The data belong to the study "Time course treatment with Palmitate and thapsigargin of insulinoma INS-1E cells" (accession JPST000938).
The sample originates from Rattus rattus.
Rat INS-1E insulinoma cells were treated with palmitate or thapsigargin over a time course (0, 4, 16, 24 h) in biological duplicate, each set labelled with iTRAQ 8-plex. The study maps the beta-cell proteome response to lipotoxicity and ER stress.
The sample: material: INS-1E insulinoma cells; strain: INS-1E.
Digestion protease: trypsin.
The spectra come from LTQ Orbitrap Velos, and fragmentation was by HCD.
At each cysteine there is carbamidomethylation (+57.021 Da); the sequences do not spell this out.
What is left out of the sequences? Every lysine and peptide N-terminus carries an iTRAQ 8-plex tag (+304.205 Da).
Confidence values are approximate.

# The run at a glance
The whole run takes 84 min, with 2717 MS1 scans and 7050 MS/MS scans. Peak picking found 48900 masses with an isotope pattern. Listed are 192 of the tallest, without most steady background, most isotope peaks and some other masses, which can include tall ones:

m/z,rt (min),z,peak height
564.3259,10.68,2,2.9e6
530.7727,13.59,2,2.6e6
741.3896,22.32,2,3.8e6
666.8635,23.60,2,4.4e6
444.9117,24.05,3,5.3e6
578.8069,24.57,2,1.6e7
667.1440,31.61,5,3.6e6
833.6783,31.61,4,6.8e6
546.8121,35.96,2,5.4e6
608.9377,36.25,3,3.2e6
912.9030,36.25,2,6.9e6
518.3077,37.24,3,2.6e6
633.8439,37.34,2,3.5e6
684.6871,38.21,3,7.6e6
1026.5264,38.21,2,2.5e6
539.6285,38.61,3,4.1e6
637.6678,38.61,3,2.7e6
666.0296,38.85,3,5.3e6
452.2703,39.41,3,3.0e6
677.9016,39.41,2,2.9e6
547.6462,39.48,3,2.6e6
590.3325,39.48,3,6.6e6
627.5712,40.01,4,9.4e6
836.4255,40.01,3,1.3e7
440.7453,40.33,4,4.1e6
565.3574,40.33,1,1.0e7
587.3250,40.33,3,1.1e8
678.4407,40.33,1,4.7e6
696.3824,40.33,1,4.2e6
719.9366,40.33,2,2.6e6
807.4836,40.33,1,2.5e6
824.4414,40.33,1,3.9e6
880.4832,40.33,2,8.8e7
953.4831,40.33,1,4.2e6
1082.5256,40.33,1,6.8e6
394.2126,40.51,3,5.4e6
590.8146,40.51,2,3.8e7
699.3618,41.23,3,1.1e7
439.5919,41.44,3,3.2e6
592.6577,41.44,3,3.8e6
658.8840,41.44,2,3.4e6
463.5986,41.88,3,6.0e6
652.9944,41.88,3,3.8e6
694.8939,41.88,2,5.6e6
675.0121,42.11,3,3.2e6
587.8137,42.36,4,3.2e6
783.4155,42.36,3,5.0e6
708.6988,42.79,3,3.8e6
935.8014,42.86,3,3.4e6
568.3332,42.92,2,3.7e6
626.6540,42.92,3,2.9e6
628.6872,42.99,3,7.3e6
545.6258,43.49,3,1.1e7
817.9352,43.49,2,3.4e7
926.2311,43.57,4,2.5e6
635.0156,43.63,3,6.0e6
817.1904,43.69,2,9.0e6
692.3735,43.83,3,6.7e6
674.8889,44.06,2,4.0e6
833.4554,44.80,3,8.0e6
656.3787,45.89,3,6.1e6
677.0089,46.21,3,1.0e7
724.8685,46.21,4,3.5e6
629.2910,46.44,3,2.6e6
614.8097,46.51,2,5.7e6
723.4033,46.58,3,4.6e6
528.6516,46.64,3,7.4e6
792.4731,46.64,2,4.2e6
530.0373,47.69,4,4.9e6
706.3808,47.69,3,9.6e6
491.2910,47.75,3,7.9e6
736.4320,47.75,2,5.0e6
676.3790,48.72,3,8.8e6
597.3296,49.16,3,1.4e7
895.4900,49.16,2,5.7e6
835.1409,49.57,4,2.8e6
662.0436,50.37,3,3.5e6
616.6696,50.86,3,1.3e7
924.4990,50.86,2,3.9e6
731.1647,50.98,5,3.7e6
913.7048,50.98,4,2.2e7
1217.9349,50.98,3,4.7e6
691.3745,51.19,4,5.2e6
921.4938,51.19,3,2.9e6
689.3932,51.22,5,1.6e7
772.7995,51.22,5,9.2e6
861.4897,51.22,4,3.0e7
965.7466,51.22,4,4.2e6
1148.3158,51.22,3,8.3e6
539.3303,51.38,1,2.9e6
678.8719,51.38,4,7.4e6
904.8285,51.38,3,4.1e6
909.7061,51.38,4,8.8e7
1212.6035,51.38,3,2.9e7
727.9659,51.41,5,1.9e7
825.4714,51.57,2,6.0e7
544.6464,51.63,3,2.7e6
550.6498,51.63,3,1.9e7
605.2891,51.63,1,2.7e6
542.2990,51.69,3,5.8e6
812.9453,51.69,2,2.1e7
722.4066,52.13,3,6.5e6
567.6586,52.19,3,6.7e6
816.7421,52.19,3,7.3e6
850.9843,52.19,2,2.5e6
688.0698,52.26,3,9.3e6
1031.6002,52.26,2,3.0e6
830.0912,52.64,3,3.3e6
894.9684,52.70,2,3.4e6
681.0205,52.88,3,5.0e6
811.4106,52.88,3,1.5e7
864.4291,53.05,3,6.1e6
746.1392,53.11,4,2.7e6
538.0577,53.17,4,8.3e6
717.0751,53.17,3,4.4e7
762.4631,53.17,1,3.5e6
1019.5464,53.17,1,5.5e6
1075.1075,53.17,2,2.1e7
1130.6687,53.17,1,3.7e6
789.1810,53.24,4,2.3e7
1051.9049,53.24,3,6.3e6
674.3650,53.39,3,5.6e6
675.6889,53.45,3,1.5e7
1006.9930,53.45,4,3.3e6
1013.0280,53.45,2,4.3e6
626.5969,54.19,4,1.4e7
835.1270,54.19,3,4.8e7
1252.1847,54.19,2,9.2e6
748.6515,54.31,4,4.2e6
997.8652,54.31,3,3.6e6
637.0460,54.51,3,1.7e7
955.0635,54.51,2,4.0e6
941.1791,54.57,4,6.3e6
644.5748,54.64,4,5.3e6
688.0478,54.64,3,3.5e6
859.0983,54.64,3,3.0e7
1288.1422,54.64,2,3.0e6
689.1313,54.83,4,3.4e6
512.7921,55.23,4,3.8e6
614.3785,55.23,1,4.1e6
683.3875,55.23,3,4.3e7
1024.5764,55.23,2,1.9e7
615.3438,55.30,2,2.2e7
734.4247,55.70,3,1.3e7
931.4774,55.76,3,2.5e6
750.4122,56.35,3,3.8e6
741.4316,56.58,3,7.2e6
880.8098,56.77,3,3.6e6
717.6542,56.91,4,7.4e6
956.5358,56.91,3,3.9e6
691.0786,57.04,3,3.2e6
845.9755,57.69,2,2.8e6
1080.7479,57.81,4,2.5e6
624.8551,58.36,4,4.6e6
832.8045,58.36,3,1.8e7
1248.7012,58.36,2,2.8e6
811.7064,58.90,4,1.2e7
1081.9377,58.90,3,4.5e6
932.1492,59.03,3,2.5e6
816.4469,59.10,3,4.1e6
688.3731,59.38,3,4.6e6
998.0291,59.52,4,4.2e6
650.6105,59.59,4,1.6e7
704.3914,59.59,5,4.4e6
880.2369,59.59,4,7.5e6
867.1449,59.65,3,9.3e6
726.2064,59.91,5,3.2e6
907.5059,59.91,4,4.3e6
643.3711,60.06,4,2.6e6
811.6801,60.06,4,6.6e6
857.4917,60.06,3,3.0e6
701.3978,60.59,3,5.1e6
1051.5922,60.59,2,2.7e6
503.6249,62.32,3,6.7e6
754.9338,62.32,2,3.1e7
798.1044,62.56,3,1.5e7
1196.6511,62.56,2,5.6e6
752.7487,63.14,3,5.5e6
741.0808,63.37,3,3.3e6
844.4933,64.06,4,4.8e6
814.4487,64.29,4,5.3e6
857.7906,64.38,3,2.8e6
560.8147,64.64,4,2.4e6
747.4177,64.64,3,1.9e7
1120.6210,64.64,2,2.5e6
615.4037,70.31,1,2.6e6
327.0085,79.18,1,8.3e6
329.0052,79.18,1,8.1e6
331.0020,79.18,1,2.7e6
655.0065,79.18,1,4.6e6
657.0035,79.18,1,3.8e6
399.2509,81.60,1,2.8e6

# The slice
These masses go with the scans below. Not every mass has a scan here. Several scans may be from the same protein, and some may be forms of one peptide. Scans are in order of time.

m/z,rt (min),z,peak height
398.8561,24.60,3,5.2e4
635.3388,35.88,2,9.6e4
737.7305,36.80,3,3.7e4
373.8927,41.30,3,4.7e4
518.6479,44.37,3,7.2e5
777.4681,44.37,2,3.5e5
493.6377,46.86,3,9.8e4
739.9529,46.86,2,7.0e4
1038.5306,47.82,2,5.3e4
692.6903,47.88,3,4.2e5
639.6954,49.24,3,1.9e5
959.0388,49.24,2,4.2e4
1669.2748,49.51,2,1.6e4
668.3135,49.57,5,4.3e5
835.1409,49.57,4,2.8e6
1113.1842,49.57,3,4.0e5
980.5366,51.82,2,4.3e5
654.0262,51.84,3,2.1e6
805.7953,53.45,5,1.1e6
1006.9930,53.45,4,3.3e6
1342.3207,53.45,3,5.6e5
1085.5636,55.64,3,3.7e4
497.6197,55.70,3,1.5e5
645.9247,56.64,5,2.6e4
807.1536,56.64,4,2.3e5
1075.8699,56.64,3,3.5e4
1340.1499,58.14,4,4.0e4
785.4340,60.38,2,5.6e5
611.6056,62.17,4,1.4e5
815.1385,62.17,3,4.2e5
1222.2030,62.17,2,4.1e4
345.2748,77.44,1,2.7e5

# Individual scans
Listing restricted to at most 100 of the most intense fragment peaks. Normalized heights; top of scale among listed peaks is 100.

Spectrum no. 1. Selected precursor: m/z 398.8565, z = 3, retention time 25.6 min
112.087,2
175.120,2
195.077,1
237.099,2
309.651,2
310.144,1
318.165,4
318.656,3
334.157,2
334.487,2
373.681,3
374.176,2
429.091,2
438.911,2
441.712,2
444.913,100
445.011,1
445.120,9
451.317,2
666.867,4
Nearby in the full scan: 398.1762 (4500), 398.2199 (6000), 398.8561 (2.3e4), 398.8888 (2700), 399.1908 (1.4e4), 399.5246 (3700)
Annotation: -
Interpretation: not identified

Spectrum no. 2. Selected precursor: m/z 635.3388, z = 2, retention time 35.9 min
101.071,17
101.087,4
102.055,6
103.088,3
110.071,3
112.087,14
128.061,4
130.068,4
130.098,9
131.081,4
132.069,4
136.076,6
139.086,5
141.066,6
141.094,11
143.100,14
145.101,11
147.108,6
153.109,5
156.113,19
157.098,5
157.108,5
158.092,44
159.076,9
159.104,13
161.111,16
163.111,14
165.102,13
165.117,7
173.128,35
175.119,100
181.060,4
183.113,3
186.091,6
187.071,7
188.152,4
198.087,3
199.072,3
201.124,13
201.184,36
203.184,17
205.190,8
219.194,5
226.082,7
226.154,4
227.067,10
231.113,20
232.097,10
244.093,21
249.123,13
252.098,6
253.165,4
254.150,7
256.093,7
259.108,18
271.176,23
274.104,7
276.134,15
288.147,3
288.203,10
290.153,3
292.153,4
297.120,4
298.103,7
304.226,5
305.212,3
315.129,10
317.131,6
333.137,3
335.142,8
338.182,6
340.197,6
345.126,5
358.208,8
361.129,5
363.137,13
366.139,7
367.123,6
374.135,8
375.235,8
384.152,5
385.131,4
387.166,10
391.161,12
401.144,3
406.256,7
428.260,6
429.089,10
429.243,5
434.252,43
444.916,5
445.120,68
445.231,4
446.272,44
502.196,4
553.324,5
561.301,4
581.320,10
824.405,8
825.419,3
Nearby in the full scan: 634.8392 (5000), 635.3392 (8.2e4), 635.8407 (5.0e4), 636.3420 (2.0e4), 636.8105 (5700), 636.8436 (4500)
Annotation: 175.12 is y1 +R; 288.20 is y2 +L; 375.24 is y3 +S; 446.27 is y4 +A; 561.30 is y5 +D; 434.25 is b1 +E; 581.32 is b2 +F; 824.41 is b4 +QD; 157.11 is y1-H2O; 158.09 is y1-NH3; 271.18 is y2-NH3; 358.21 is y3-NH3; 428.26 is y4-H2O; 429.24 is y4-NH3; 406.26 is a1; 553.32 is a2; 256.09 is internal DAS-H2O; 274.10 is internal DAS; 315.13 is internal QDA; 391.16 is internal FQD; 101.07 is immonium Q; 102.06 is immonium E; 112.09 is immonium R-NH3; 305.21 is cleaved tag; 825.42 is b4+i
Interpretation: EFQDASLR (confidence 99%)
Protein: TBC1 domain family member 1 (Tbc1d1, A0A8I5ZMX5, Rattus norvegicus)

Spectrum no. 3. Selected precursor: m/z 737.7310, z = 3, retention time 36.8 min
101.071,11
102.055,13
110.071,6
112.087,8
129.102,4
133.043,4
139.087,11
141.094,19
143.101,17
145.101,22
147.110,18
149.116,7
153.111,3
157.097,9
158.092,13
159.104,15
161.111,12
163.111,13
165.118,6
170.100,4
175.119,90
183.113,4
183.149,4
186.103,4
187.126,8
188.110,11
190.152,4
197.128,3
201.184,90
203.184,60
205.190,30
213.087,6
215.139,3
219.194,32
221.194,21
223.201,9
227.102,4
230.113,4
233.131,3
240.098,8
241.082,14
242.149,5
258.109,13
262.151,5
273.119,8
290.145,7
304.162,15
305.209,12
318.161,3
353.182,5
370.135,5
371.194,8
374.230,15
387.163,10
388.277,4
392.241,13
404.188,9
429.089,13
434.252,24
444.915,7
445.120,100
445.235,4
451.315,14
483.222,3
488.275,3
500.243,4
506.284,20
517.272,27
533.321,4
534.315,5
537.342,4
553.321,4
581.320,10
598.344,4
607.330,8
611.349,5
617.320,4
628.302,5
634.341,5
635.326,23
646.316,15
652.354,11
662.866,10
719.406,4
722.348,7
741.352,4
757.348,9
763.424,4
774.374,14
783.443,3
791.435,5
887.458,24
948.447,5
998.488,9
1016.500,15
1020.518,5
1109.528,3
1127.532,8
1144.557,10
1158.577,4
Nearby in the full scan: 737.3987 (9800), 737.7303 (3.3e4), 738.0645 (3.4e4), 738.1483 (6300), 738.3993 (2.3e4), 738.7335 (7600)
Annotation: 175.12 is y1 +R; 290.15 is y2 +D; 404.19 is y3 +N; 517.27 is y4 +L; 646.32 is y5 +E; 774.37 is y6 +Q; 887.46 is y7 +L; 1016.50 is y8 +E; 1144.56 is y9 +Q; 392.24 is b1 +S; 506.28 is b2 +N; 635.33 is b3 +E; 534.32 is b4(2+) +K; 598.34 is b5(2+) +Q; 662.87 is b6(2+) +E; 719.41 is b7(2+) +L; 783.44 is b8(2+) +Q; 158.09 is y1-NH3; 273.12 is y2-NH3; 387.16 is y3-NH3; 500.24 is y4-NH3; 628.30 is y5-H2O; 757.35 is y6-NH3; 998.49 is y8-H2O; 1127.53 is y9-NH3; 488.28 is b2-H2O; 617.32 is b3-H2O; 607.33 is a3; 353.18 is internal QEL-H2O; 371.19 is internal QEL; 101.07 is immonium Q; 102.06 is immonium E; 112.09 is immonium R-NH3; 305.21 is cleaved tag
Interpretation: SNEKQELQELNDR (confidence 99%)
Protein: Peripherin (Prph, P21807, Rattus norvegicus)

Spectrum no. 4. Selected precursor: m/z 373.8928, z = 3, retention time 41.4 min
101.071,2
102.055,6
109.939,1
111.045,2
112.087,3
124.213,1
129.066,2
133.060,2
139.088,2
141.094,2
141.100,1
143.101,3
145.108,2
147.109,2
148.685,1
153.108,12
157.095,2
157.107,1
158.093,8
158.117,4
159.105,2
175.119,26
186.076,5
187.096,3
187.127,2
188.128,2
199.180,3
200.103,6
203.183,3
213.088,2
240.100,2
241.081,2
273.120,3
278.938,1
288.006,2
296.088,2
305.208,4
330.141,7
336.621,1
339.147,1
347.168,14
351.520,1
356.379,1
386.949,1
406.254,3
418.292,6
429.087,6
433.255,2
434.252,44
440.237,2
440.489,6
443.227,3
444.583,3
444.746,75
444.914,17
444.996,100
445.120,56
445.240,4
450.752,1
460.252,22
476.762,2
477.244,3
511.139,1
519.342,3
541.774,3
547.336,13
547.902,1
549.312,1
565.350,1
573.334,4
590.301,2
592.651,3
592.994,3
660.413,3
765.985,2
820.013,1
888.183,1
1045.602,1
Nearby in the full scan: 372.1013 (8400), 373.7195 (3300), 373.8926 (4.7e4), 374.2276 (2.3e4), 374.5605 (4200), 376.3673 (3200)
Annotation: 175.12 is y1 +R; 573.33 is y5; 418.29 is b1 +L; 547.34 is b2 +E; 157.11 is y1-H2O; 158.09 is y1-NH3; 519.34 is a2; 102.06 is immonium E; 112.09 is immonium R-NH3; 305.21 is cleaved tag
Interpretation: LEEVLGR (confidence 65%) or another sequence or form (confidence 35%)
Protein: Myomegalin (Pde4dip, Q9WUJ3, Rattus norvegicus), if the peptide is right

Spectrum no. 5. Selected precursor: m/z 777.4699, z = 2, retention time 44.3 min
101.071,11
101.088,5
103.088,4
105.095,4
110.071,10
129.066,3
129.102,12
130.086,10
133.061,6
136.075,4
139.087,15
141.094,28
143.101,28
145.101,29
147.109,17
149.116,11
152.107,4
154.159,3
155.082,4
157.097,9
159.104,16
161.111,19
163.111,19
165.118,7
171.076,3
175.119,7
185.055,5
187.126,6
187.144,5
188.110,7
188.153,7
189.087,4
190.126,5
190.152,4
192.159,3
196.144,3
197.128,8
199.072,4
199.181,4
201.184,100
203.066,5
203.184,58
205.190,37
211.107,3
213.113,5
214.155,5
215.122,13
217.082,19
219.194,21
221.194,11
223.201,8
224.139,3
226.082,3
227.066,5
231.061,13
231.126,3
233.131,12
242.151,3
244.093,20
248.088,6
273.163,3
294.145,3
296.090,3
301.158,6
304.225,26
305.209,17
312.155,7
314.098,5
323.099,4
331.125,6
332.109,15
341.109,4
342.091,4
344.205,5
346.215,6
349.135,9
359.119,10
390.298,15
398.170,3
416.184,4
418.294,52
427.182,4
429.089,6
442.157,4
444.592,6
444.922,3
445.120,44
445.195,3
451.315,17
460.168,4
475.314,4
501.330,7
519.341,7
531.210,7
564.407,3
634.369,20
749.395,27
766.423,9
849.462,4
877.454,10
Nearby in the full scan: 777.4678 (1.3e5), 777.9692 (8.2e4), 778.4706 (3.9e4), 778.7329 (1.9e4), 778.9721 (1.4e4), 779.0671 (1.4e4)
Annotation: 451.32 is y1 +K; 564.41 is y2 +I; 418.29 is b1 +L; 519.34 is b2 +T; 634.37 is b3 +D; 749.40 is b4 +D; 877.45 is b5 +Q; 501.33 is b2-H2O; 390.30 is a1; 849.46 is a5; 101.07 is immonium Q; 305.21 is cleaved tag
Interpretation: LTDDQLIK (confidence 90%)
Protein: Endoplasmic reticulum lectin (Erlec1, A6JQD3, Rattus norvegicus)

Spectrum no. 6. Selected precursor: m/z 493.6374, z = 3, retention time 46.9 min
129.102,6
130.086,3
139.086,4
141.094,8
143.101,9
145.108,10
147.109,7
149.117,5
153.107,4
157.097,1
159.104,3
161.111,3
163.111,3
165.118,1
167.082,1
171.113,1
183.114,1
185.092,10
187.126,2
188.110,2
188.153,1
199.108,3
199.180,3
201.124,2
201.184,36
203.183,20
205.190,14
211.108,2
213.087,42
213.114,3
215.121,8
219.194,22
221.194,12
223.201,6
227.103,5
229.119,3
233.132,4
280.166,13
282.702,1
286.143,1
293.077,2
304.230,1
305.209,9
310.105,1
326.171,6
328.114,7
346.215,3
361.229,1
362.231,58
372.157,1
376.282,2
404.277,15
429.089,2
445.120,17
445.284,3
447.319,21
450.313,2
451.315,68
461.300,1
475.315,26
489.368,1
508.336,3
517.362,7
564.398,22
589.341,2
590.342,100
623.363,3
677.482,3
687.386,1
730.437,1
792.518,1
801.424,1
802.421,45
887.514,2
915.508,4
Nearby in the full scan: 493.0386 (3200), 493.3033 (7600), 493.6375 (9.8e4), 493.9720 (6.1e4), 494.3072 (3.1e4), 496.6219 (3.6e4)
Annotation: 451.32 is y1 +K; 564.40 is y2 +L; 282.70 is y2(2+); 677.48 is y3 +L; 445.28 is y5(2+) +PD; 362.23 is b1 +G; 475.32 is b2 +I; 590.34 is b3 +D; 687.39 is b4 +P; 802.42 is b5 +D; 915.51 is b6 +L; 447.32 is a2; 887.51 is a6; 185.09 is internal DP-CO; 201.12 is internal ID-CO; 213.09 is internal DP; 229.12 is internal ID; 326.17 is internal IDP; 328.11 is internal DPD; 305.21 is cleaved tag
Interpretation: GIDPDLLK (confidence 90%)
Protein: Growth hormone receptor (Ghr, P16310, Rattus norvegicus)

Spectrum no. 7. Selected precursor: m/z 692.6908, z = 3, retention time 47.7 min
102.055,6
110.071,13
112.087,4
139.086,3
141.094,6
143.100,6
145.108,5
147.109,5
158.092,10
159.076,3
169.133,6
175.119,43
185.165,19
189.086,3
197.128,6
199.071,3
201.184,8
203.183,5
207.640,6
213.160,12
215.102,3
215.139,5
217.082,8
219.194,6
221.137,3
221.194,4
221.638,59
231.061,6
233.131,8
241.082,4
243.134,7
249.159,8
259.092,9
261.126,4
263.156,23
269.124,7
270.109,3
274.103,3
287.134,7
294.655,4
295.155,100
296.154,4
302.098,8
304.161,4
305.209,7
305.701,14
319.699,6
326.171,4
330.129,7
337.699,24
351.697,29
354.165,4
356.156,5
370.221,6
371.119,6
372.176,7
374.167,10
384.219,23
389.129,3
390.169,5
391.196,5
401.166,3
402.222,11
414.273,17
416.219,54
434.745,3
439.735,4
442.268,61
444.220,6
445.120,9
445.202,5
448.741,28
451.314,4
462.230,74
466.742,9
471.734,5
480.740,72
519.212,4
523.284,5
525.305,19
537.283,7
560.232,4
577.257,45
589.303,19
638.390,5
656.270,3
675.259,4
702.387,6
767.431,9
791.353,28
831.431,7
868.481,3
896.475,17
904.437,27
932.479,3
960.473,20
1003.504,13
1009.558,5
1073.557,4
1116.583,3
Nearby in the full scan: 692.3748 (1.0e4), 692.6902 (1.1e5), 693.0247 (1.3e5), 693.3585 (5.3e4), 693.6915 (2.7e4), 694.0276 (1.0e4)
Annotation: 175.12 is y1 +R; 304.16 is y2 +E; 391.20 is y3 +S; 462.23 is y4 +A; 577.26 is y5 +D; 791.35 is y7 +VD; 904.44 is y8 +L; 1003.50 is y9 +V; 1116.58 is y10 +I; 442.27 is b1 +H; 221.64 is b1(2+); 589.30 is b2 +M(+15.99); 295.16 is b2(2+); 702.39 is b3 +I; 351.70 is b3(2+); 831.43 is b4 +E; 416.22 is b4(2+); 960.47 is b5 +E; 480.74 is b5(2+); 1073.56 is b6 +I; 537.28 is b6(2+); 158.09 is y1-NH3; 287.13 is y2-NH3; 374.17 is y3-NH3; 444.22 is y4-H2O; 445.20 is y4-NH3; 560.23 is y5-NH3; 675.26 is y6-NH3; 525.31 is b2-CH4SO; 638.39 is b3-CH4SO; 767.43 is b4-CH4SO; 896.48 is b5-CH4SO; 471.73 is b5-H2O(2+); 1009.56 is b6-CH4SO; 414.27 is a1; 932.48 is a5; 159.08 is internal AS; 185.17 is internal IV-CO; 189.09 is internal SE-CO; 199.07 is internal SE-H2O; 213.16 is internal IV; 215.10 is internal VD; 215.14 is internal IE-CO; 217.08 is internal SE; 231.06 is internal DD; 233.13 is internal M(+15.99)I-CO; 241.08 is internal EE-H2O; 243.13 is internal IE; 259.09 is internal EE; 261.13 is internal M(+15.99)I; 274.10 is internal DAS; 302.10 is internal DDA; 330.13 is internal VDD; 354.17 is internal IEE-H2O; 372.18 is internal IEE; 389.13 is internal DDAS; 390.17 is internal M(+15.99)IE; 401.17 is internal VDDA; 519.21 is internal M(+15.99)IEE; 102.06 is immonium E; 110.07 is immonium H; 112.09 is immonium R-NH3; 305.21 is cleaved tag
Interpretation: HM(+15.99)IEEIVLVDDASER (confidence 99%)
Protein: Polypeptide N-acetylgalactosaminyltransferase 1 (Galnt1, Q10473, Rattus norvegicus)

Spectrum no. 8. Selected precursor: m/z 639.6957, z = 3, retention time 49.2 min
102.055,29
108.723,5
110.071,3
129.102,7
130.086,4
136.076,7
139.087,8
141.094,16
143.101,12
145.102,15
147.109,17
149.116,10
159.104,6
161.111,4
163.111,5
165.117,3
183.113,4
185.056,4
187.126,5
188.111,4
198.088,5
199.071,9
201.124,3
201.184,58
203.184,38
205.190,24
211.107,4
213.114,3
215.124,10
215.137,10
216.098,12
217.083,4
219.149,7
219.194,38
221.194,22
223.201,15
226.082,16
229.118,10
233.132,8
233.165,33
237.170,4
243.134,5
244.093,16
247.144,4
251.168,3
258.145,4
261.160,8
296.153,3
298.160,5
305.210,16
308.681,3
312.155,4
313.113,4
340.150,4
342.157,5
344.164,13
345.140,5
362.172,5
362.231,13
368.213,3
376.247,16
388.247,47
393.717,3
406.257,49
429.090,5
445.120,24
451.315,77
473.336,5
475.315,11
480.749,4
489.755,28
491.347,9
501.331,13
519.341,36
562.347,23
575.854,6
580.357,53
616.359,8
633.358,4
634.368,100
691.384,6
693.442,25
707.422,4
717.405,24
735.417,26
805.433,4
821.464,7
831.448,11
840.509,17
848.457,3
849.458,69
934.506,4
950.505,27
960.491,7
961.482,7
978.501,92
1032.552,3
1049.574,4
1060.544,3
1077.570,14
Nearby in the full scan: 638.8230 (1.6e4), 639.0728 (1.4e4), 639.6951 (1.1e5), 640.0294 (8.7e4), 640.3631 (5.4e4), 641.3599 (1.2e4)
Annotation: 451.32 is y1 +K; 580.36 is y2 +E; 693.44 is y3 +L; 840.51 is y4 +F; 406.26 is b1 +T; 519.34 is b2 +L; 634.37 is b3 +D; 735.42 is b4 +T; 849.46 is b5 +N; 978.50 is b6 +E; 1077.57 is b7 +V; 562.35 is y2-H2O; 633.36 is y8-H2O(2+); 501.33 is b2-H2O; 616.36 is b3-H2O; 717.41 is b4-H2O; 831.45 is b5-H2O; 960.49 is b6-H2O; 961.48 is b6-NH3; 1060.54 is b7-NH3; 491.35 is a2; 707.42 is a4; 821.46 is a5; 950.51 is a6; 1049.57 is a7; 198.09 is internal TN-H2O; 199.07 is internal DT-H2O; 201.12 is internal LD-CO; 215.14 is internal LE-CO; 216.10 is internal TN; 217.08 is internal DT; 219.15 is internal VF-CO; 226.08 is internal NE-H2O; 229.12 is internal LD; 233.17 is internal FL-CO; 243.13 is internal LE; 244.09 is internal NE; 247.14 is internal VF; 261.16 is internal FL; 345.14 is internal TNE; 102.06 is immonium E; 305.21 is cleaved tag
Interpretation: TLDTNEVFLEK (confidence 99%)
Protein: Myomegalin (Pde4dip, Q9WUJ3, Rattus norvegicus)

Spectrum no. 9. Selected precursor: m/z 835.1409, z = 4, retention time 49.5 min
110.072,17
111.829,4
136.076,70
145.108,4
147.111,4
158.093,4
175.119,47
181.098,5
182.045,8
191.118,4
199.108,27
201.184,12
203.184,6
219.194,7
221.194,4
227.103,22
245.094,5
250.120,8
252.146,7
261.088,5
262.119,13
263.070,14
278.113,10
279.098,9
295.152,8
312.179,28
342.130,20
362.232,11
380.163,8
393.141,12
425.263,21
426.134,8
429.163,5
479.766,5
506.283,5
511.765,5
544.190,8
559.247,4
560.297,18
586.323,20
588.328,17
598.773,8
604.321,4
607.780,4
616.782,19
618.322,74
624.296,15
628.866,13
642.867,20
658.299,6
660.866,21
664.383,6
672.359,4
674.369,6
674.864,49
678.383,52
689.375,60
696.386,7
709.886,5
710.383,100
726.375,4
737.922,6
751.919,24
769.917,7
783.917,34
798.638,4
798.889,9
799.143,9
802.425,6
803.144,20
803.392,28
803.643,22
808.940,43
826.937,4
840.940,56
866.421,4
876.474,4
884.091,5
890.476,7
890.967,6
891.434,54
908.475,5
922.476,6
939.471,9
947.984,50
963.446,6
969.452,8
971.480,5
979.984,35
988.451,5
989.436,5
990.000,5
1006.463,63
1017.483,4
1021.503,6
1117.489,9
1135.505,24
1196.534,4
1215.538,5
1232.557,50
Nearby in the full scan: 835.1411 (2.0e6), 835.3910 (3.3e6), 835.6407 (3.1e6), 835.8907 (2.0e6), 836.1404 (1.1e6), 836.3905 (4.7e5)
Annotation: 175.12 is y1 +R; 312.18 is y2 +H; 425.26 is y3 +L; 588.33 is y4 +Y; 689.38 is y5 +T; 891.43 is y7 +SD; 1006.46 is y8 +D; 1135.51 is y9 +E; 1232.56 is y10 +P; 616.78 is y10(2+); 362.23 is b1 +G; 624.30 is b3 +M(+15.99)D; 866.42 is b5 +IE; 511.77 is b6(2+) +R; 618.32 is b8(2+) +VN; 674.86 is b9(2+) +I; 710.38 is b10(2+) +A; 783.92 is b11(2+) +F; 840.94 is b12(2+) +N; 922.48 is b13(2+) +Y; 979.98 is b14(2+) +D; 158.09 is y1-NH3; 295.15 is y2-NH3; 988.45 is y8-H2O; 989.44 is y8-NH3; 1117.49 is y9-H2O; 559.25 is y9-H2O(2+); 1215.54 is y10-NH3; 607.78 is y10-H2O(2+); 560.30 is b3-CH4SO; 802.43 is b5-CH4SO; 971.48 is b14-NH3(2+); 199.11 is internal PE-CO; 227.10 is internal PE; 245.09 is internal M(+15.99)P; 250.12 is internal NY-CO; 262.12 is internal FN; 263.07 is internal M(+15.99)D; 278.11 is internal NY; 279.10 is internal YD; 342.13 is internal PED; 393.14 is internal NYD; 426.13 is internal YDM(+15.99); 429.16 is internal PEDS; 544.19 is internal PEDSD; 110.07 is immonium H; 136.08 is immonium Y
Interpretation: GM(+15.99)DIERVNIAFNYDM(+15.99)PEDSDTYLHR (confidence 99%)
Protein: Spliceosome RNA helicase Ddx39b (Ddx39b, Q63413, Rattus norvegicus)

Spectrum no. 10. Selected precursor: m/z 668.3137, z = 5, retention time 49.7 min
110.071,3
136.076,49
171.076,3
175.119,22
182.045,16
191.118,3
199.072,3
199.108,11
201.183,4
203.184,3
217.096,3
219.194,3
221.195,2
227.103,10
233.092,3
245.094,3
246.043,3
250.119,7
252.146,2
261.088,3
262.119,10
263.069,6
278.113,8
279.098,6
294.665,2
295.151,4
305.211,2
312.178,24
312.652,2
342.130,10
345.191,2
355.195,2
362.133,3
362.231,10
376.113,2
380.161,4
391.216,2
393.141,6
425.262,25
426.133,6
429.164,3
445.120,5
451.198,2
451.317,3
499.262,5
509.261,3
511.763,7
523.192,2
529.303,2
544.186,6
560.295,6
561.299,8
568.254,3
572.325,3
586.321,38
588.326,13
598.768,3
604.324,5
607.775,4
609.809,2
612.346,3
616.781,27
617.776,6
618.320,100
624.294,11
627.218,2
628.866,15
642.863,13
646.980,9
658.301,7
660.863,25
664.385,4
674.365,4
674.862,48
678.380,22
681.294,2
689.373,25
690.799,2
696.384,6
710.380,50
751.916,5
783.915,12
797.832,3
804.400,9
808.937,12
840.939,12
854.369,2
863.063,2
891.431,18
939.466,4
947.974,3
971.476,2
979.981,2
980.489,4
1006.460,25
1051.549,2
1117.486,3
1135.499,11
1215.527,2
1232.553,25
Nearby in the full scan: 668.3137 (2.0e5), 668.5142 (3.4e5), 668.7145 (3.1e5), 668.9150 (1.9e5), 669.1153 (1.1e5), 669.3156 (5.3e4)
Same neutral mass as scan 9, at another charge and at about the same time. Shared peaks include that scan's y3, y4, y5, y7, y8, y9, y10 and y10(2+).
Annotation: 175.12 is y1 +R; 312.18 is y2 +H; 425.26 is y3 +L; 588.33 is y4 +Y; 294.67 is y4(2+); 689.37 is y5 +T; 345.19 is y5(2+); 804.40 is y6 +D; 891.43 is y7 +S; 1006.46 is y8 +D; 1135.50 is y9 +E; 568.25 is y9(2+); 1232.55 is y10 +P; 616.78 is y10(2+); 362.23 is b1 +G; 624.29 is b3 +M(+15.99)D; 511.76 is b6(2+) +IER; 561.30 is b7(2+) +V; 618.32 is b8(2+) +N; 674.86 is b9(2+) +I; 710.38 is b10(2+) +A; 783.92 is b11(2+) +F; 840.94 is b12(2+) +N; 979.98 is b14(2+) +YD; 295.15 is y2-NH3; 1117.49 is y9-H2O; 1215.53 is y10-NH3; 607.78 is y10-H2O(2+); 681.29 is y11-H2O(2+); 560.30 is b3-CH4SO; 609.81 is b8-NH3(2+); 971.48 is b14-NH3(2+); 199.11 is internal PE-CO; 217.10 is internal M(+15.99)P-CO; 227.10 is internal PE; 245.09 is internal M(+15.99)P; 250.12 is internal NY-CO; 262.12 is internal FN; 263.07 is internal M(+15.99)D; 278.11 is internal NY; 279.10 is internal YD; 342.13 is internal PED; 393.14 is internal NYD; 426.13 is internal YDM(+15.99); 429.16 is internal PEDS; 499.26 is internal ERVN; 523.19 is internal YDM(+15.99)P; 544.19 is internal PEDSD; 110.07 is immonium H; 136.08 is immonium Y; 305.21 is cleaved tag; 980.49 is b14(2+)+i
Interpretation: GM(+15.99)DIERVNIAFNYDM(+15.99)PEDSDTYLHR (confidence 99%)
Protein: Spliceosome RNA helicase Ddx39b (Ddx39b, Q63413, Rattus norvegicus)

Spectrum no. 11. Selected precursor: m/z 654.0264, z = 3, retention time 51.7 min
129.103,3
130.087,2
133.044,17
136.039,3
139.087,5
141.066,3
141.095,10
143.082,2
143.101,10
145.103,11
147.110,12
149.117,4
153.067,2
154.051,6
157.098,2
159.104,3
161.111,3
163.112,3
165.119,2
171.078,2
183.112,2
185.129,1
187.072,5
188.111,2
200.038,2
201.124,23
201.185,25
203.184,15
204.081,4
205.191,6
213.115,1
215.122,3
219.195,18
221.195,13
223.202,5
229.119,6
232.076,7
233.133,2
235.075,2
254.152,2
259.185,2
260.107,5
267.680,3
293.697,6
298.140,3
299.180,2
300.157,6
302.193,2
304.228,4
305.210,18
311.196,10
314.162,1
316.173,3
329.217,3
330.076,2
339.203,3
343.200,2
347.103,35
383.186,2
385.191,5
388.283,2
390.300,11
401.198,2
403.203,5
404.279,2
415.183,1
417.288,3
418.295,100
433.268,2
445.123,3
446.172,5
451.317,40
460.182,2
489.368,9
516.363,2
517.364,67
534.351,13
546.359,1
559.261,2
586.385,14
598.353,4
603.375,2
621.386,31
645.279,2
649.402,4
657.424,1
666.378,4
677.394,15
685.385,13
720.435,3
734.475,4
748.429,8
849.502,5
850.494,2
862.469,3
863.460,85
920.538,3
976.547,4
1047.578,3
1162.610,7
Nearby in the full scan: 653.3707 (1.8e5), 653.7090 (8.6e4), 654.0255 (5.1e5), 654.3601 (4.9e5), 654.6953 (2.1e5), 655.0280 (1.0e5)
Annotation: 451.32 is y1 +K; 598.35 is y2 +M(+15.99); 685.39 is y3 +S; 343.20 is y3(2+); 418.30 is b1 +L; 517.36 is b2 +V; 677.39 is b3 +C; 748.43 is b4 +A; 863.46 is b5 +D; 976.55 is b6 +I; 1047.58 is b7 +A; 1162.61 is b8 +D; 534.35 is y2-CH4SO; 621.39 is y3-CH4SO; 311.20 is y3-CH4SO(2+); 734.48 is y4-CH4SO; 849.50 is y5-CH4SO; 920.54 is y6-CH4SO; 390.30 is a1; 489.37 is a2; 649.40 is a3; 720.44 is a4; 183.11 is internal IS-H2O; 185.13 is internal IA; 187.07 is internal AD; 201.12 is internal IS; 204.08 is internal CA-CO; 229.12 is internal DI; 232.08 is internal CA; 235.08 is internal SM(+15.99); 260.11 is internal VC; 300.16 is internal ADI; 347.10 is internal CAD; 415.18 is internal DIAD; 446.17 is internal VCAD; 460.18 is internal CADI; 133.04 is immonium C(cam); 305.21 is cleaved tag; 850.49 is y5-CH4SO+i
Interpretation: LVCADIADISM(+15.99)K (confidence 99%)
Protein: mRNA cap guanine-N(7) methyltransferase (Rnmt, Q5U2U7, Rattus norvegicus)

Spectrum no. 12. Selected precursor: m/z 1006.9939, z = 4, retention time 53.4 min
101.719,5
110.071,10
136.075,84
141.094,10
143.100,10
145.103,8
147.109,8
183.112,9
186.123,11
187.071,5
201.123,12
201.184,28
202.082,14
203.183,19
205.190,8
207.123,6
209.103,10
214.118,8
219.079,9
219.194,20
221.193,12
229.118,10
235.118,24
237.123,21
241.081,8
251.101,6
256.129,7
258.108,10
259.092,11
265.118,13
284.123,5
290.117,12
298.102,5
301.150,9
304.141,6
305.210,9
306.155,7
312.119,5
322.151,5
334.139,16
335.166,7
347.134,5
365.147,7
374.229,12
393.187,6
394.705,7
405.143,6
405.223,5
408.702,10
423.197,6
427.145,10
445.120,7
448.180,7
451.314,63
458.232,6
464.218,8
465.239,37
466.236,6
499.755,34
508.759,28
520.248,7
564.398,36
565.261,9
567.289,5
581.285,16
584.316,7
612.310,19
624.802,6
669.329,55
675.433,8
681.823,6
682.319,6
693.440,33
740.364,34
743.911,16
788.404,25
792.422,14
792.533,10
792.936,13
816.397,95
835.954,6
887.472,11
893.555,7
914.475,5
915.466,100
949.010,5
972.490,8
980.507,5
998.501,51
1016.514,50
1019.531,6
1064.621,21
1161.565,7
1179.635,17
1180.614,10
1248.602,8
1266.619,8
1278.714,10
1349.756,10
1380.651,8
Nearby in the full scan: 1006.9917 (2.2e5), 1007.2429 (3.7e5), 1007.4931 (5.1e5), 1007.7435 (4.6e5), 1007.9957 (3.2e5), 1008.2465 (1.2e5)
Annotation: 451.31 is y1 +K; 564.40 is y2 +L; 693.44 is y3 +E; 893.56 is y5 +TV; 1064.62 is y7 +GN; 1179.64 is y8 +D; 1278.71 is y9 +V; 1349.76 is y10 +A; 743.91 is y11(2+) +H; 792.42 is y12(2+) +P; 835.95 is y13(2+) +S; 980.51 is y16(2+) +M(+15.99)AA; 465.24 is b1 +C; 612.31 is b2 +F; 669.33 is b3 +G; 816.40 is b4 +F; 915.47 is b5 +V; 1016.51 is b6 +T; 1266.62 is b8 +YS; 1380.65 is b9 +N; 675.43 is y3-H2O; 998.50 is b6-H2O; 1161.57 is b7-H2O; 1248.60 is b8-H2O; 584.32 is a2; 788.40 is a4; 887.47 is a5; 183.11 is internal VT-H2O; 186.12 is internal NV-CO; 187.07 is internal AD; 201.12 is internal VT; 202.08 is internal SN; 207.12 is internal PH-CO; 209.10 is internal HA; 214.12 is internal NV; 219.08 is internal AM(+15.99); 229.12 is internal VE; 235.12 is internal PH; 237.12 is internal TY-CO; 241.08 is internal EE-H2O; 251.10 is internal YS; 256.13 is internal ASP; 258.11 is internal ADA; 259.09 is internal EE; 265.12 is internal TY; 290.12 is internal AAM(+15.99); 301.15 is internal SNV; 304.14 is internal SPH-H2O; 306.16 is internal PHA; 322.15 is internal SPH; 347.13 is internal YSN-H2O; 365.15 is internal YSN; 393.19 is internal ASPH; 405.14 is internal DAAM(+15.99); 405.22 is internal PHAV; 423.20 is internal HAVD; 464.22 is internal YSNV; 520.25 is internal PHAVD; 110.07 is immonium H; 136.08 is immonium Y; 305.21 is cleaved tag; 466.24 is b1+i; 792.94 is y12(2+)+i
Interpretation: CFGFVTYSNVEEADAAM(+15.99)AASPHAVDGNTVELK (confidence 99%)
Protein: Heterogeneous nuclear ribonucleoprotein A0 (Hnrnpa0, A0ABK0LU98, Rattus norvegicus)

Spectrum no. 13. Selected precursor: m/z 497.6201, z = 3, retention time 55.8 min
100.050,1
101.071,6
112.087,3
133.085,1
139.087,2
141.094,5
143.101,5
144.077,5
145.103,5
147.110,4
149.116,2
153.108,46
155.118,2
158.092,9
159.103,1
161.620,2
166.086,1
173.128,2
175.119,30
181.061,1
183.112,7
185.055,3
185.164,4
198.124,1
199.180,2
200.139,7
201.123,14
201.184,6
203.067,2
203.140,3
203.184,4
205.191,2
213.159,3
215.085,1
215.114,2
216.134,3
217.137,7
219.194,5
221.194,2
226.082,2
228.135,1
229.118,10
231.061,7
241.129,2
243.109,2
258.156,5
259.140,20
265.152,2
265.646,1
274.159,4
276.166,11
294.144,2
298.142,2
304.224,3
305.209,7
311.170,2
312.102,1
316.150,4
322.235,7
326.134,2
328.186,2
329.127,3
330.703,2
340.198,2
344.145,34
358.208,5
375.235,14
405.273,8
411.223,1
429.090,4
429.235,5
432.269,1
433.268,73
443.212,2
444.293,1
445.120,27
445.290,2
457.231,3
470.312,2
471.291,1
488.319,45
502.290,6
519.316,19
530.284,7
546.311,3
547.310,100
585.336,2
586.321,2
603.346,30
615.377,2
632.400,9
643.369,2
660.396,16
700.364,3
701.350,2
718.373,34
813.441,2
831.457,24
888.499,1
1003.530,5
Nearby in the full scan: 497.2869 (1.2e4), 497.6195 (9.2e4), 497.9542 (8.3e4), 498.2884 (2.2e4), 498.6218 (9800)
Annotation: 175.12 is y1 +R; 276.17 is y2 +T; 375.24 is y3 +V; 488.32 is y4 +L; 603.35 is y5 +D; 718.37 is y6 +D; 831.46 is y7 +L; 433.27 is b1 +Q; 547.31 is b2 +N; 660.40 is b3 +L; 1003.53 is b6 +LDD; 158.09 is y1-NH3; 258.16 is y2-H2O; 259.14 is y2-NH3; 358.21 is y3-NH3; 470.31 is y4-H2O; 471.29 is y4-NH3; 585.34 is y5-H2O; 586.32 is y5-NH3; 700.36 is y6-H2O; 701.35 is y6-NH3; 813.44 is y7-H2O; 530.28 is b2-NH3; 643.37 is b3-NH3; 405.27 is a1; 519.32 is a2; 632.40 is a3; 173.13 is internal VT-CO; 183.11 is internal VT-H2O; 185.16 is internal LV-CO; 200.14 is internal NL-CO; 201.12 is internal VT; 203.07 is internal DD-CO; 213.16 is internal LV; 228.14 is internal NL; 229.12 is internal LD; 231.06 is internal DD; 328.19 is internal DLV; 344.15 is internal LDD; 429.24 is internal DLVT; 443.21 is internal DDLV; 457.23 is internal LLDD; 101.07 is immonium Q; 112.09 is immonium R-NH3; 305.21 is cleaved tag
Interpretation: QNLLDDLVTR (confidence 99%)
Protein: Syntaxin-8 (Stx8, Q9Z2Q7, Rattus norvegicus)

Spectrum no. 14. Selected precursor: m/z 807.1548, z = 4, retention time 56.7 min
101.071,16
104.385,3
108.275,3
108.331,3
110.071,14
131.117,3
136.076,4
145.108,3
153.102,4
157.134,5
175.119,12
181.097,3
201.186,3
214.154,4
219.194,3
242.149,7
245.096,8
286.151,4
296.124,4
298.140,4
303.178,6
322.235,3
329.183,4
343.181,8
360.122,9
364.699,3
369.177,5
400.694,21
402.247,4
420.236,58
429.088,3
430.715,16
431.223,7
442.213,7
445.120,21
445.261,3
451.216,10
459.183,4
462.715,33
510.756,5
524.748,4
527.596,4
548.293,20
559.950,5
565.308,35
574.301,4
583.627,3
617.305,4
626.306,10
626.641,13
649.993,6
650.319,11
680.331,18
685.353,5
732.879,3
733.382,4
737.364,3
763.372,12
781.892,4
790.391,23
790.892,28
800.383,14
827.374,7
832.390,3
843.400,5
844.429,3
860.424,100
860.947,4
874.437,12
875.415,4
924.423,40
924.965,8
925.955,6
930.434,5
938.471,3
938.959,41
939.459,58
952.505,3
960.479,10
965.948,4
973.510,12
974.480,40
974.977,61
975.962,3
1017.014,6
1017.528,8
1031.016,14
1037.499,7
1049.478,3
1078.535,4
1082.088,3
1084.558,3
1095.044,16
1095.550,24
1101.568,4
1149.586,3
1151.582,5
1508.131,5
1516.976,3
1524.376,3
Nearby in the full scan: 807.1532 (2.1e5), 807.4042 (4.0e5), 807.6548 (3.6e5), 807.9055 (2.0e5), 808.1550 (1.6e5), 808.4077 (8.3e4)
Annotation: 175.12 is y1 +R; 303.18 is y2 +Q; 402.25 is y3 +V; 565.31 is y4 +Y; 680.33 is y5 +D; 827.37 is y6 +M(+15.99); 924.42 is y7 +P; 462.72 is y7(2+); 1037.50 is y8 +L; 420.24 is b1 +D; 548.29 is b2 +Q; 685.35 is b3 +H; 343.18 is b3(2+); 800.38 is b4 +D; 400.69 is b4(2+); 451.22 is b5(2+) +T; 524.75 is b6(2+) +F; 732.88 is b9(2+) +FLR; 790.39 is b10(2+) +D; 874.44 is b12(2+) +PA; 938.96 is b13(2+) +E; 626.31 is b13(3+); 974.48 is b14(2+) +A; 649.99 is b14(3+); 1031.02 is b15(2+) +L; 1095.04 is b16(2+) +Q; 1151.58 is b17(2+) +L; 286.15 is y2-NH3; 763.37 is y6-CH4SO; 860.42 is y7-CH4SO; 430.72 is y7-CH4SO(2+); 973.51 is y8-CH4SO; 1101.57 is y9-CH4SO; 442.21 is b5-H2O(2+); 930.43 is b13-NH3(2+); 965.95 is b14-NH3(2+); 214.15 is internal LQ-CO; 242.15 is internal LQ; 245.10 is internal PM(+15.99); 298.14 is internal PAE; 360.12 is internal PM(+15.99)D; 369.18 is internal PAEA; 101.07 is immonium Q; 110.07 is immonium H; 136.08 is immonium Y; 431.22 is y7-CH4SO(2+)+i; 626.64 is b13(3+)+i; 650.32 is b14(3+)+i; 733.38 is b9(2+)+i; 790.89 is b10(2+)+i; 939.46 is b13(2+)+i; 974.98 is b14(2+)+i; 1095.55 is b16(2+)+i
Interpretation: DQHDTFFLRDPAEALQLPM(+15.99)DYVQR (confidence 99%)
Protein: Phenylalanine--tRNA ligase alpha subunit (Farsa, Q505J8, Rattus norvegicus)

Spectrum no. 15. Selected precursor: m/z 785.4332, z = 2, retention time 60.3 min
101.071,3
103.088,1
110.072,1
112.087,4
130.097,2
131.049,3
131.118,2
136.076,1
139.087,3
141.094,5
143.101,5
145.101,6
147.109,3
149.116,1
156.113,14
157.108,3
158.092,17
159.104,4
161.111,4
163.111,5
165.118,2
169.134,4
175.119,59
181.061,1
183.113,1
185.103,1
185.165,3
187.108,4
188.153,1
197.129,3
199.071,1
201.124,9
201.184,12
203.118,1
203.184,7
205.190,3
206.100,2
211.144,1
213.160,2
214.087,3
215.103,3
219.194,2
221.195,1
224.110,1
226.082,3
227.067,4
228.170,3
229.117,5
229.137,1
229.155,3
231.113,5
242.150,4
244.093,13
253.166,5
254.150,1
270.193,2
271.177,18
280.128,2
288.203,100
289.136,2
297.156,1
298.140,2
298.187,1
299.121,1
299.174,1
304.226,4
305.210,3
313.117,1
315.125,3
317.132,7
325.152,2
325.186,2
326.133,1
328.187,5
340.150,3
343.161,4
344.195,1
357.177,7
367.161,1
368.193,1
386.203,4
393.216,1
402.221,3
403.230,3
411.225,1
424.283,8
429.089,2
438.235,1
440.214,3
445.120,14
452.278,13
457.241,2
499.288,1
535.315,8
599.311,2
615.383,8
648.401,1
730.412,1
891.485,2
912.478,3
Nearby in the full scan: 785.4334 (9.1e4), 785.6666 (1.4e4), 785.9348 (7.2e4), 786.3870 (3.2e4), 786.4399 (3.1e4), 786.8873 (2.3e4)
Annotation: 175.12 is y1 +R; 288.20 is y2 +L; 403.23 is y3 +D; 615.38 is y5 +VI; 730.41 is y6 +D; 452.28 is b1 +F; 599.31 is b2 +M(+15.99); 157.11 is y1-H2O; 158.09 is y1-NH3; 270.19 is y2-H2O; 271.18 is y2-NH3; 386.20 is y3-NH3; 499.29 is y4-NH3; 535.32 is b2-CH4SO; 648.40 is b3-CH4SO; 891.49 is b5-CH4SO; 424.28 is a1; 185.17 is internal VI-CO; 187.11 is internal DV-CO; 201.12 is internal ID-CO; 213.16 is internal VI; 215.10 is internal DV; 229.12 is internal ID; 242.15 is internal LQ; 244.09 is internal QD; 328.19 is internal DVI; 343.16 is internal QDV; 357.18 is internal LQD; 101.07 is immonium Q; 112.09 is immonium R-NH3; 305.21 is cleaved tag
Interpretation: FM(+15.99)LQDVIDLR (confidence 50%) or FM(+15.99)LQDVLDLR (confidence 50%)
Leucine and isoleucine cannot be told apart here.
Protein: Eukaryotic translation initiation factor 4 gamma 1 (Eif4g1, D3ZU13, Rattus norvegicus)

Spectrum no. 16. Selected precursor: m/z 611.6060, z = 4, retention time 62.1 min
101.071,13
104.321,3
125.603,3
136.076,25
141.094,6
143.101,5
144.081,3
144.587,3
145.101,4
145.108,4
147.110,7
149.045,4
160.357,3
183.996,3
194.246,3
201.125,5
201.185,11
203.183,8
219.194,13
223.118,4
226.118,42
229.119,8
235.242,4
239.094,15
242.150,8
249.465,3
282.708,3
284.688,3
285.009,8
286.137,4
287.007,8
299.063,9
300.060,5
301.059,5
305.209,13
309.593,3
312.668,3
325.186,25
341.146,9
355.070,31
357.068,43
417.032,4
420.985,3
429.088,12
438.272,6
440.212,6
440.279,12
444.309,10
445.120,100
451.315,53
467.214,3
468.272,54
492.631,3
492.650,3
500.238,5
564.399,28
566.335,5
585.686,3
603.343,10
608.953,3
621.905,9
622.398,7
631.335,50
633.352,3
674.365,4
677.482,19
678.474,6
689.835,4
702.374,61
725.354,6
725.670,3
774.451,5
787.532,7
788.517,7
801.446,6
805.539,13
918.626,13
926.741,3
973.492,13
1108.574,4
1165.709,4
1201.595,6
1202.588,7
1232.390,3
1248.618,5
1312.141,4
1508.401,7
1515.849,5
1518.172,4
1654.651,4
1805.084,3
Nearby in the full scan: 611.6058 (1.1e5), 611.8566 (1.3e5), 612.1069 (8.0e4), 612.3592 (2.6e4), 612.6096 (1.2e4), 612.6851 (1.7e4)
Annotation: 451.32 is y1 +K; 564.40 is y2 +L; 677.48 is y3 +L; 805.54 is y4 +Q; 918.63 is y5 +I; 621.91 is y8(2+) +PQV; 468.27 is b1 +Y; 631.34 is b2 +Y; 702.37 is b3 +A; 801.45 is b4 +V; 973.49 is b6 +GD; 1201.60 is b8 +ID; 787.53 is y4-H2O; 788.52 is y4-NH3; 440.28 is a1; 603.34 is a2; 286.14 is internal GDI; 325.19 is internal PQV; 341.15 is internal DPQ; 438.27 is internal PQVI; 440.21 is internal DPQV; 566.34 is internal PQVIQ; 101.07 is immonium Q; 136.08 is immonium Y; 305.21 is cleaved tag; 622.40 is y8(2+)+i; 678.47 is y3+i; 1202.59 is b8+i
Interpretation: YYAVGDIDPQVIQLLK (confidence 99%)
Protein: PAX-interacting protein 1 (Paxip1, A0ABK0M0L4, Rattus norvegicus)

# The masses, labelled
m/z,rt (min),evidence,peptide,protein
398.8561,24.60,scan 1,unassigned,-
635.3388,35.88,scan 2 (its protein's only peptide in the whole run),EFQDASLR,Tbc1d1 (rests on one peptide)
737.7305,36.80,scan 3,SNEKQELQELNDR,Prph
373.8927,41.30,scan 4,LEEVLGR (uncertain),"Pde4dip, if the peptide is right"
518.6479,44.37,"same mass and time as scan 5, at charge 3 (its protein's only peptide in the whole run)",LTDDQLIK,Erlec1 (rests on one peptide)
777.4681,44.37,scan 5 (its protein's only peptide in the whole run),LTDDQLIK,Erlec1 (rests on one peptide)
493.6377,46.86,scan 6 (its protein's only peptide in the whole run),GIDPDLLK,Ghr (rests on one peptide)
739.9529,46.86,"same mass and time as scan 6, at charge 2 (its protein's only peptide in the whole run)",GIDPDLLK,Ghr (rests on one peptide)
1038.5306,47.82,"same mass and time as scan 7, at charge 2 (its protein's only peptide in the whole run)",HM(+15.99)IEEIVLVDDASER,Galnt1 (rests on one peptide)
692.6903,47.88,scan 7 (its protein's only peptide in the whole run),HM(+15.99)IEEIVLVDDASER,Galnt1 (rests on one peptide)
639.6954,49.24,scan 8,TLDTNEVFLEK,Pde4dip
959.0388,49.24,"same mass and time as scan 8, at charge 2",TLDTNEVFLEK,Pde4dip
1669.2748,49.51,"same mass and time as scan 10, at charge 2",GM(+15.99)DIERVNIAFNYDM(+15.99)PEDSDTYLHR,Ddx39b
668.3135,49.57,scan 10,GM(+15.99)DIERVNIAFNYDM(+15.99)PEDSDTYLHR,Ddx39b
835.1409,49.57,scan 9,GM(+15.99)DIERVNIAFNYDM(+15.99)PEDSDTYLHR,Ddx39b
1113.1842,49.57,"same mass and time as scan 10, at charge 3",GM(+15.99)DIERVNIAFNYDM(+15.99)PEDSDTYLHR,Ddx39b
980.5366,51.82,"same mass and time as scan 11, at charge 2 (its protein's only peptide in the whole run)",LVCADIADISM(+15.99)K,Rnmt (rests on one peptide)
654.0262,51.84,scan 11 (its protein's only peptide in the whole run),LVCADIADISM(+15.99)K,Rnmt (rests on one peptide)
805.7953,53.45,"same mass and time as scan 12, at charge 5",CFGFVTYSNVEEADAAM(+15.99)AASPHAVDGNTVELK,Hnrnpa0
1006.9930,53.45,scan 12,CFGFVTYSNVEEADAAM(+15.99)AASPHAVDGNTVELK,Hnrnpa0
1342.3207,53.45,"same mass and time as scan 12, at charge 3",CFGFVTYSNVEEADAAM(+15.99)AASPHAVDGNTVELK,Hnrnpa0
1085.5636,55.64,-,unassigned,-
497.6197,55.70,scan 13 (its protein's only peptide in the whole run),QNLLDDLVTR,Stx8 (rests on one peptide)
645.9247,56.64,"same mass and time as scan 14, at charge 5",DQHDTFFLRDPAEALQLPM(+15.99)DYVQR,Farsa
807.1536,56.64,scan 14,DQHDTFFLRDPAEALQLPM(+15.99)DYVQR,Farsa
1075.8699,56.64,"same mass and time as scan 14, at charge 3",DQHDTFFLRDPAEALQLPM(+15.99)DYVQR,Farsa
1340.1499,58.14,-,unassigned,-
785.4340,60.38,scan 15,FM(+15.99)LQDVIDLR (I or L uncertain),Eif4g1
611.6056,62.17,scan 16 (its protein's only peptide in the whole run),YYAVGDIDPQVIQLLK,Paxip1 (rests on one peptide)
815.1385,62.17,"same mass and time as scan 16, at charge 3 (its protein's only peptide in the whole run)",YYAVGDIDPQVIQLLK,Paxip1 (rests on one peptide)
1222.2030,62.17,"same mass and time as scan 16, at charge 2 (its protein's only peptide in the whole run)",YYAVGDIDPQVIQLLK,Paxip1 (rests on one peptide)
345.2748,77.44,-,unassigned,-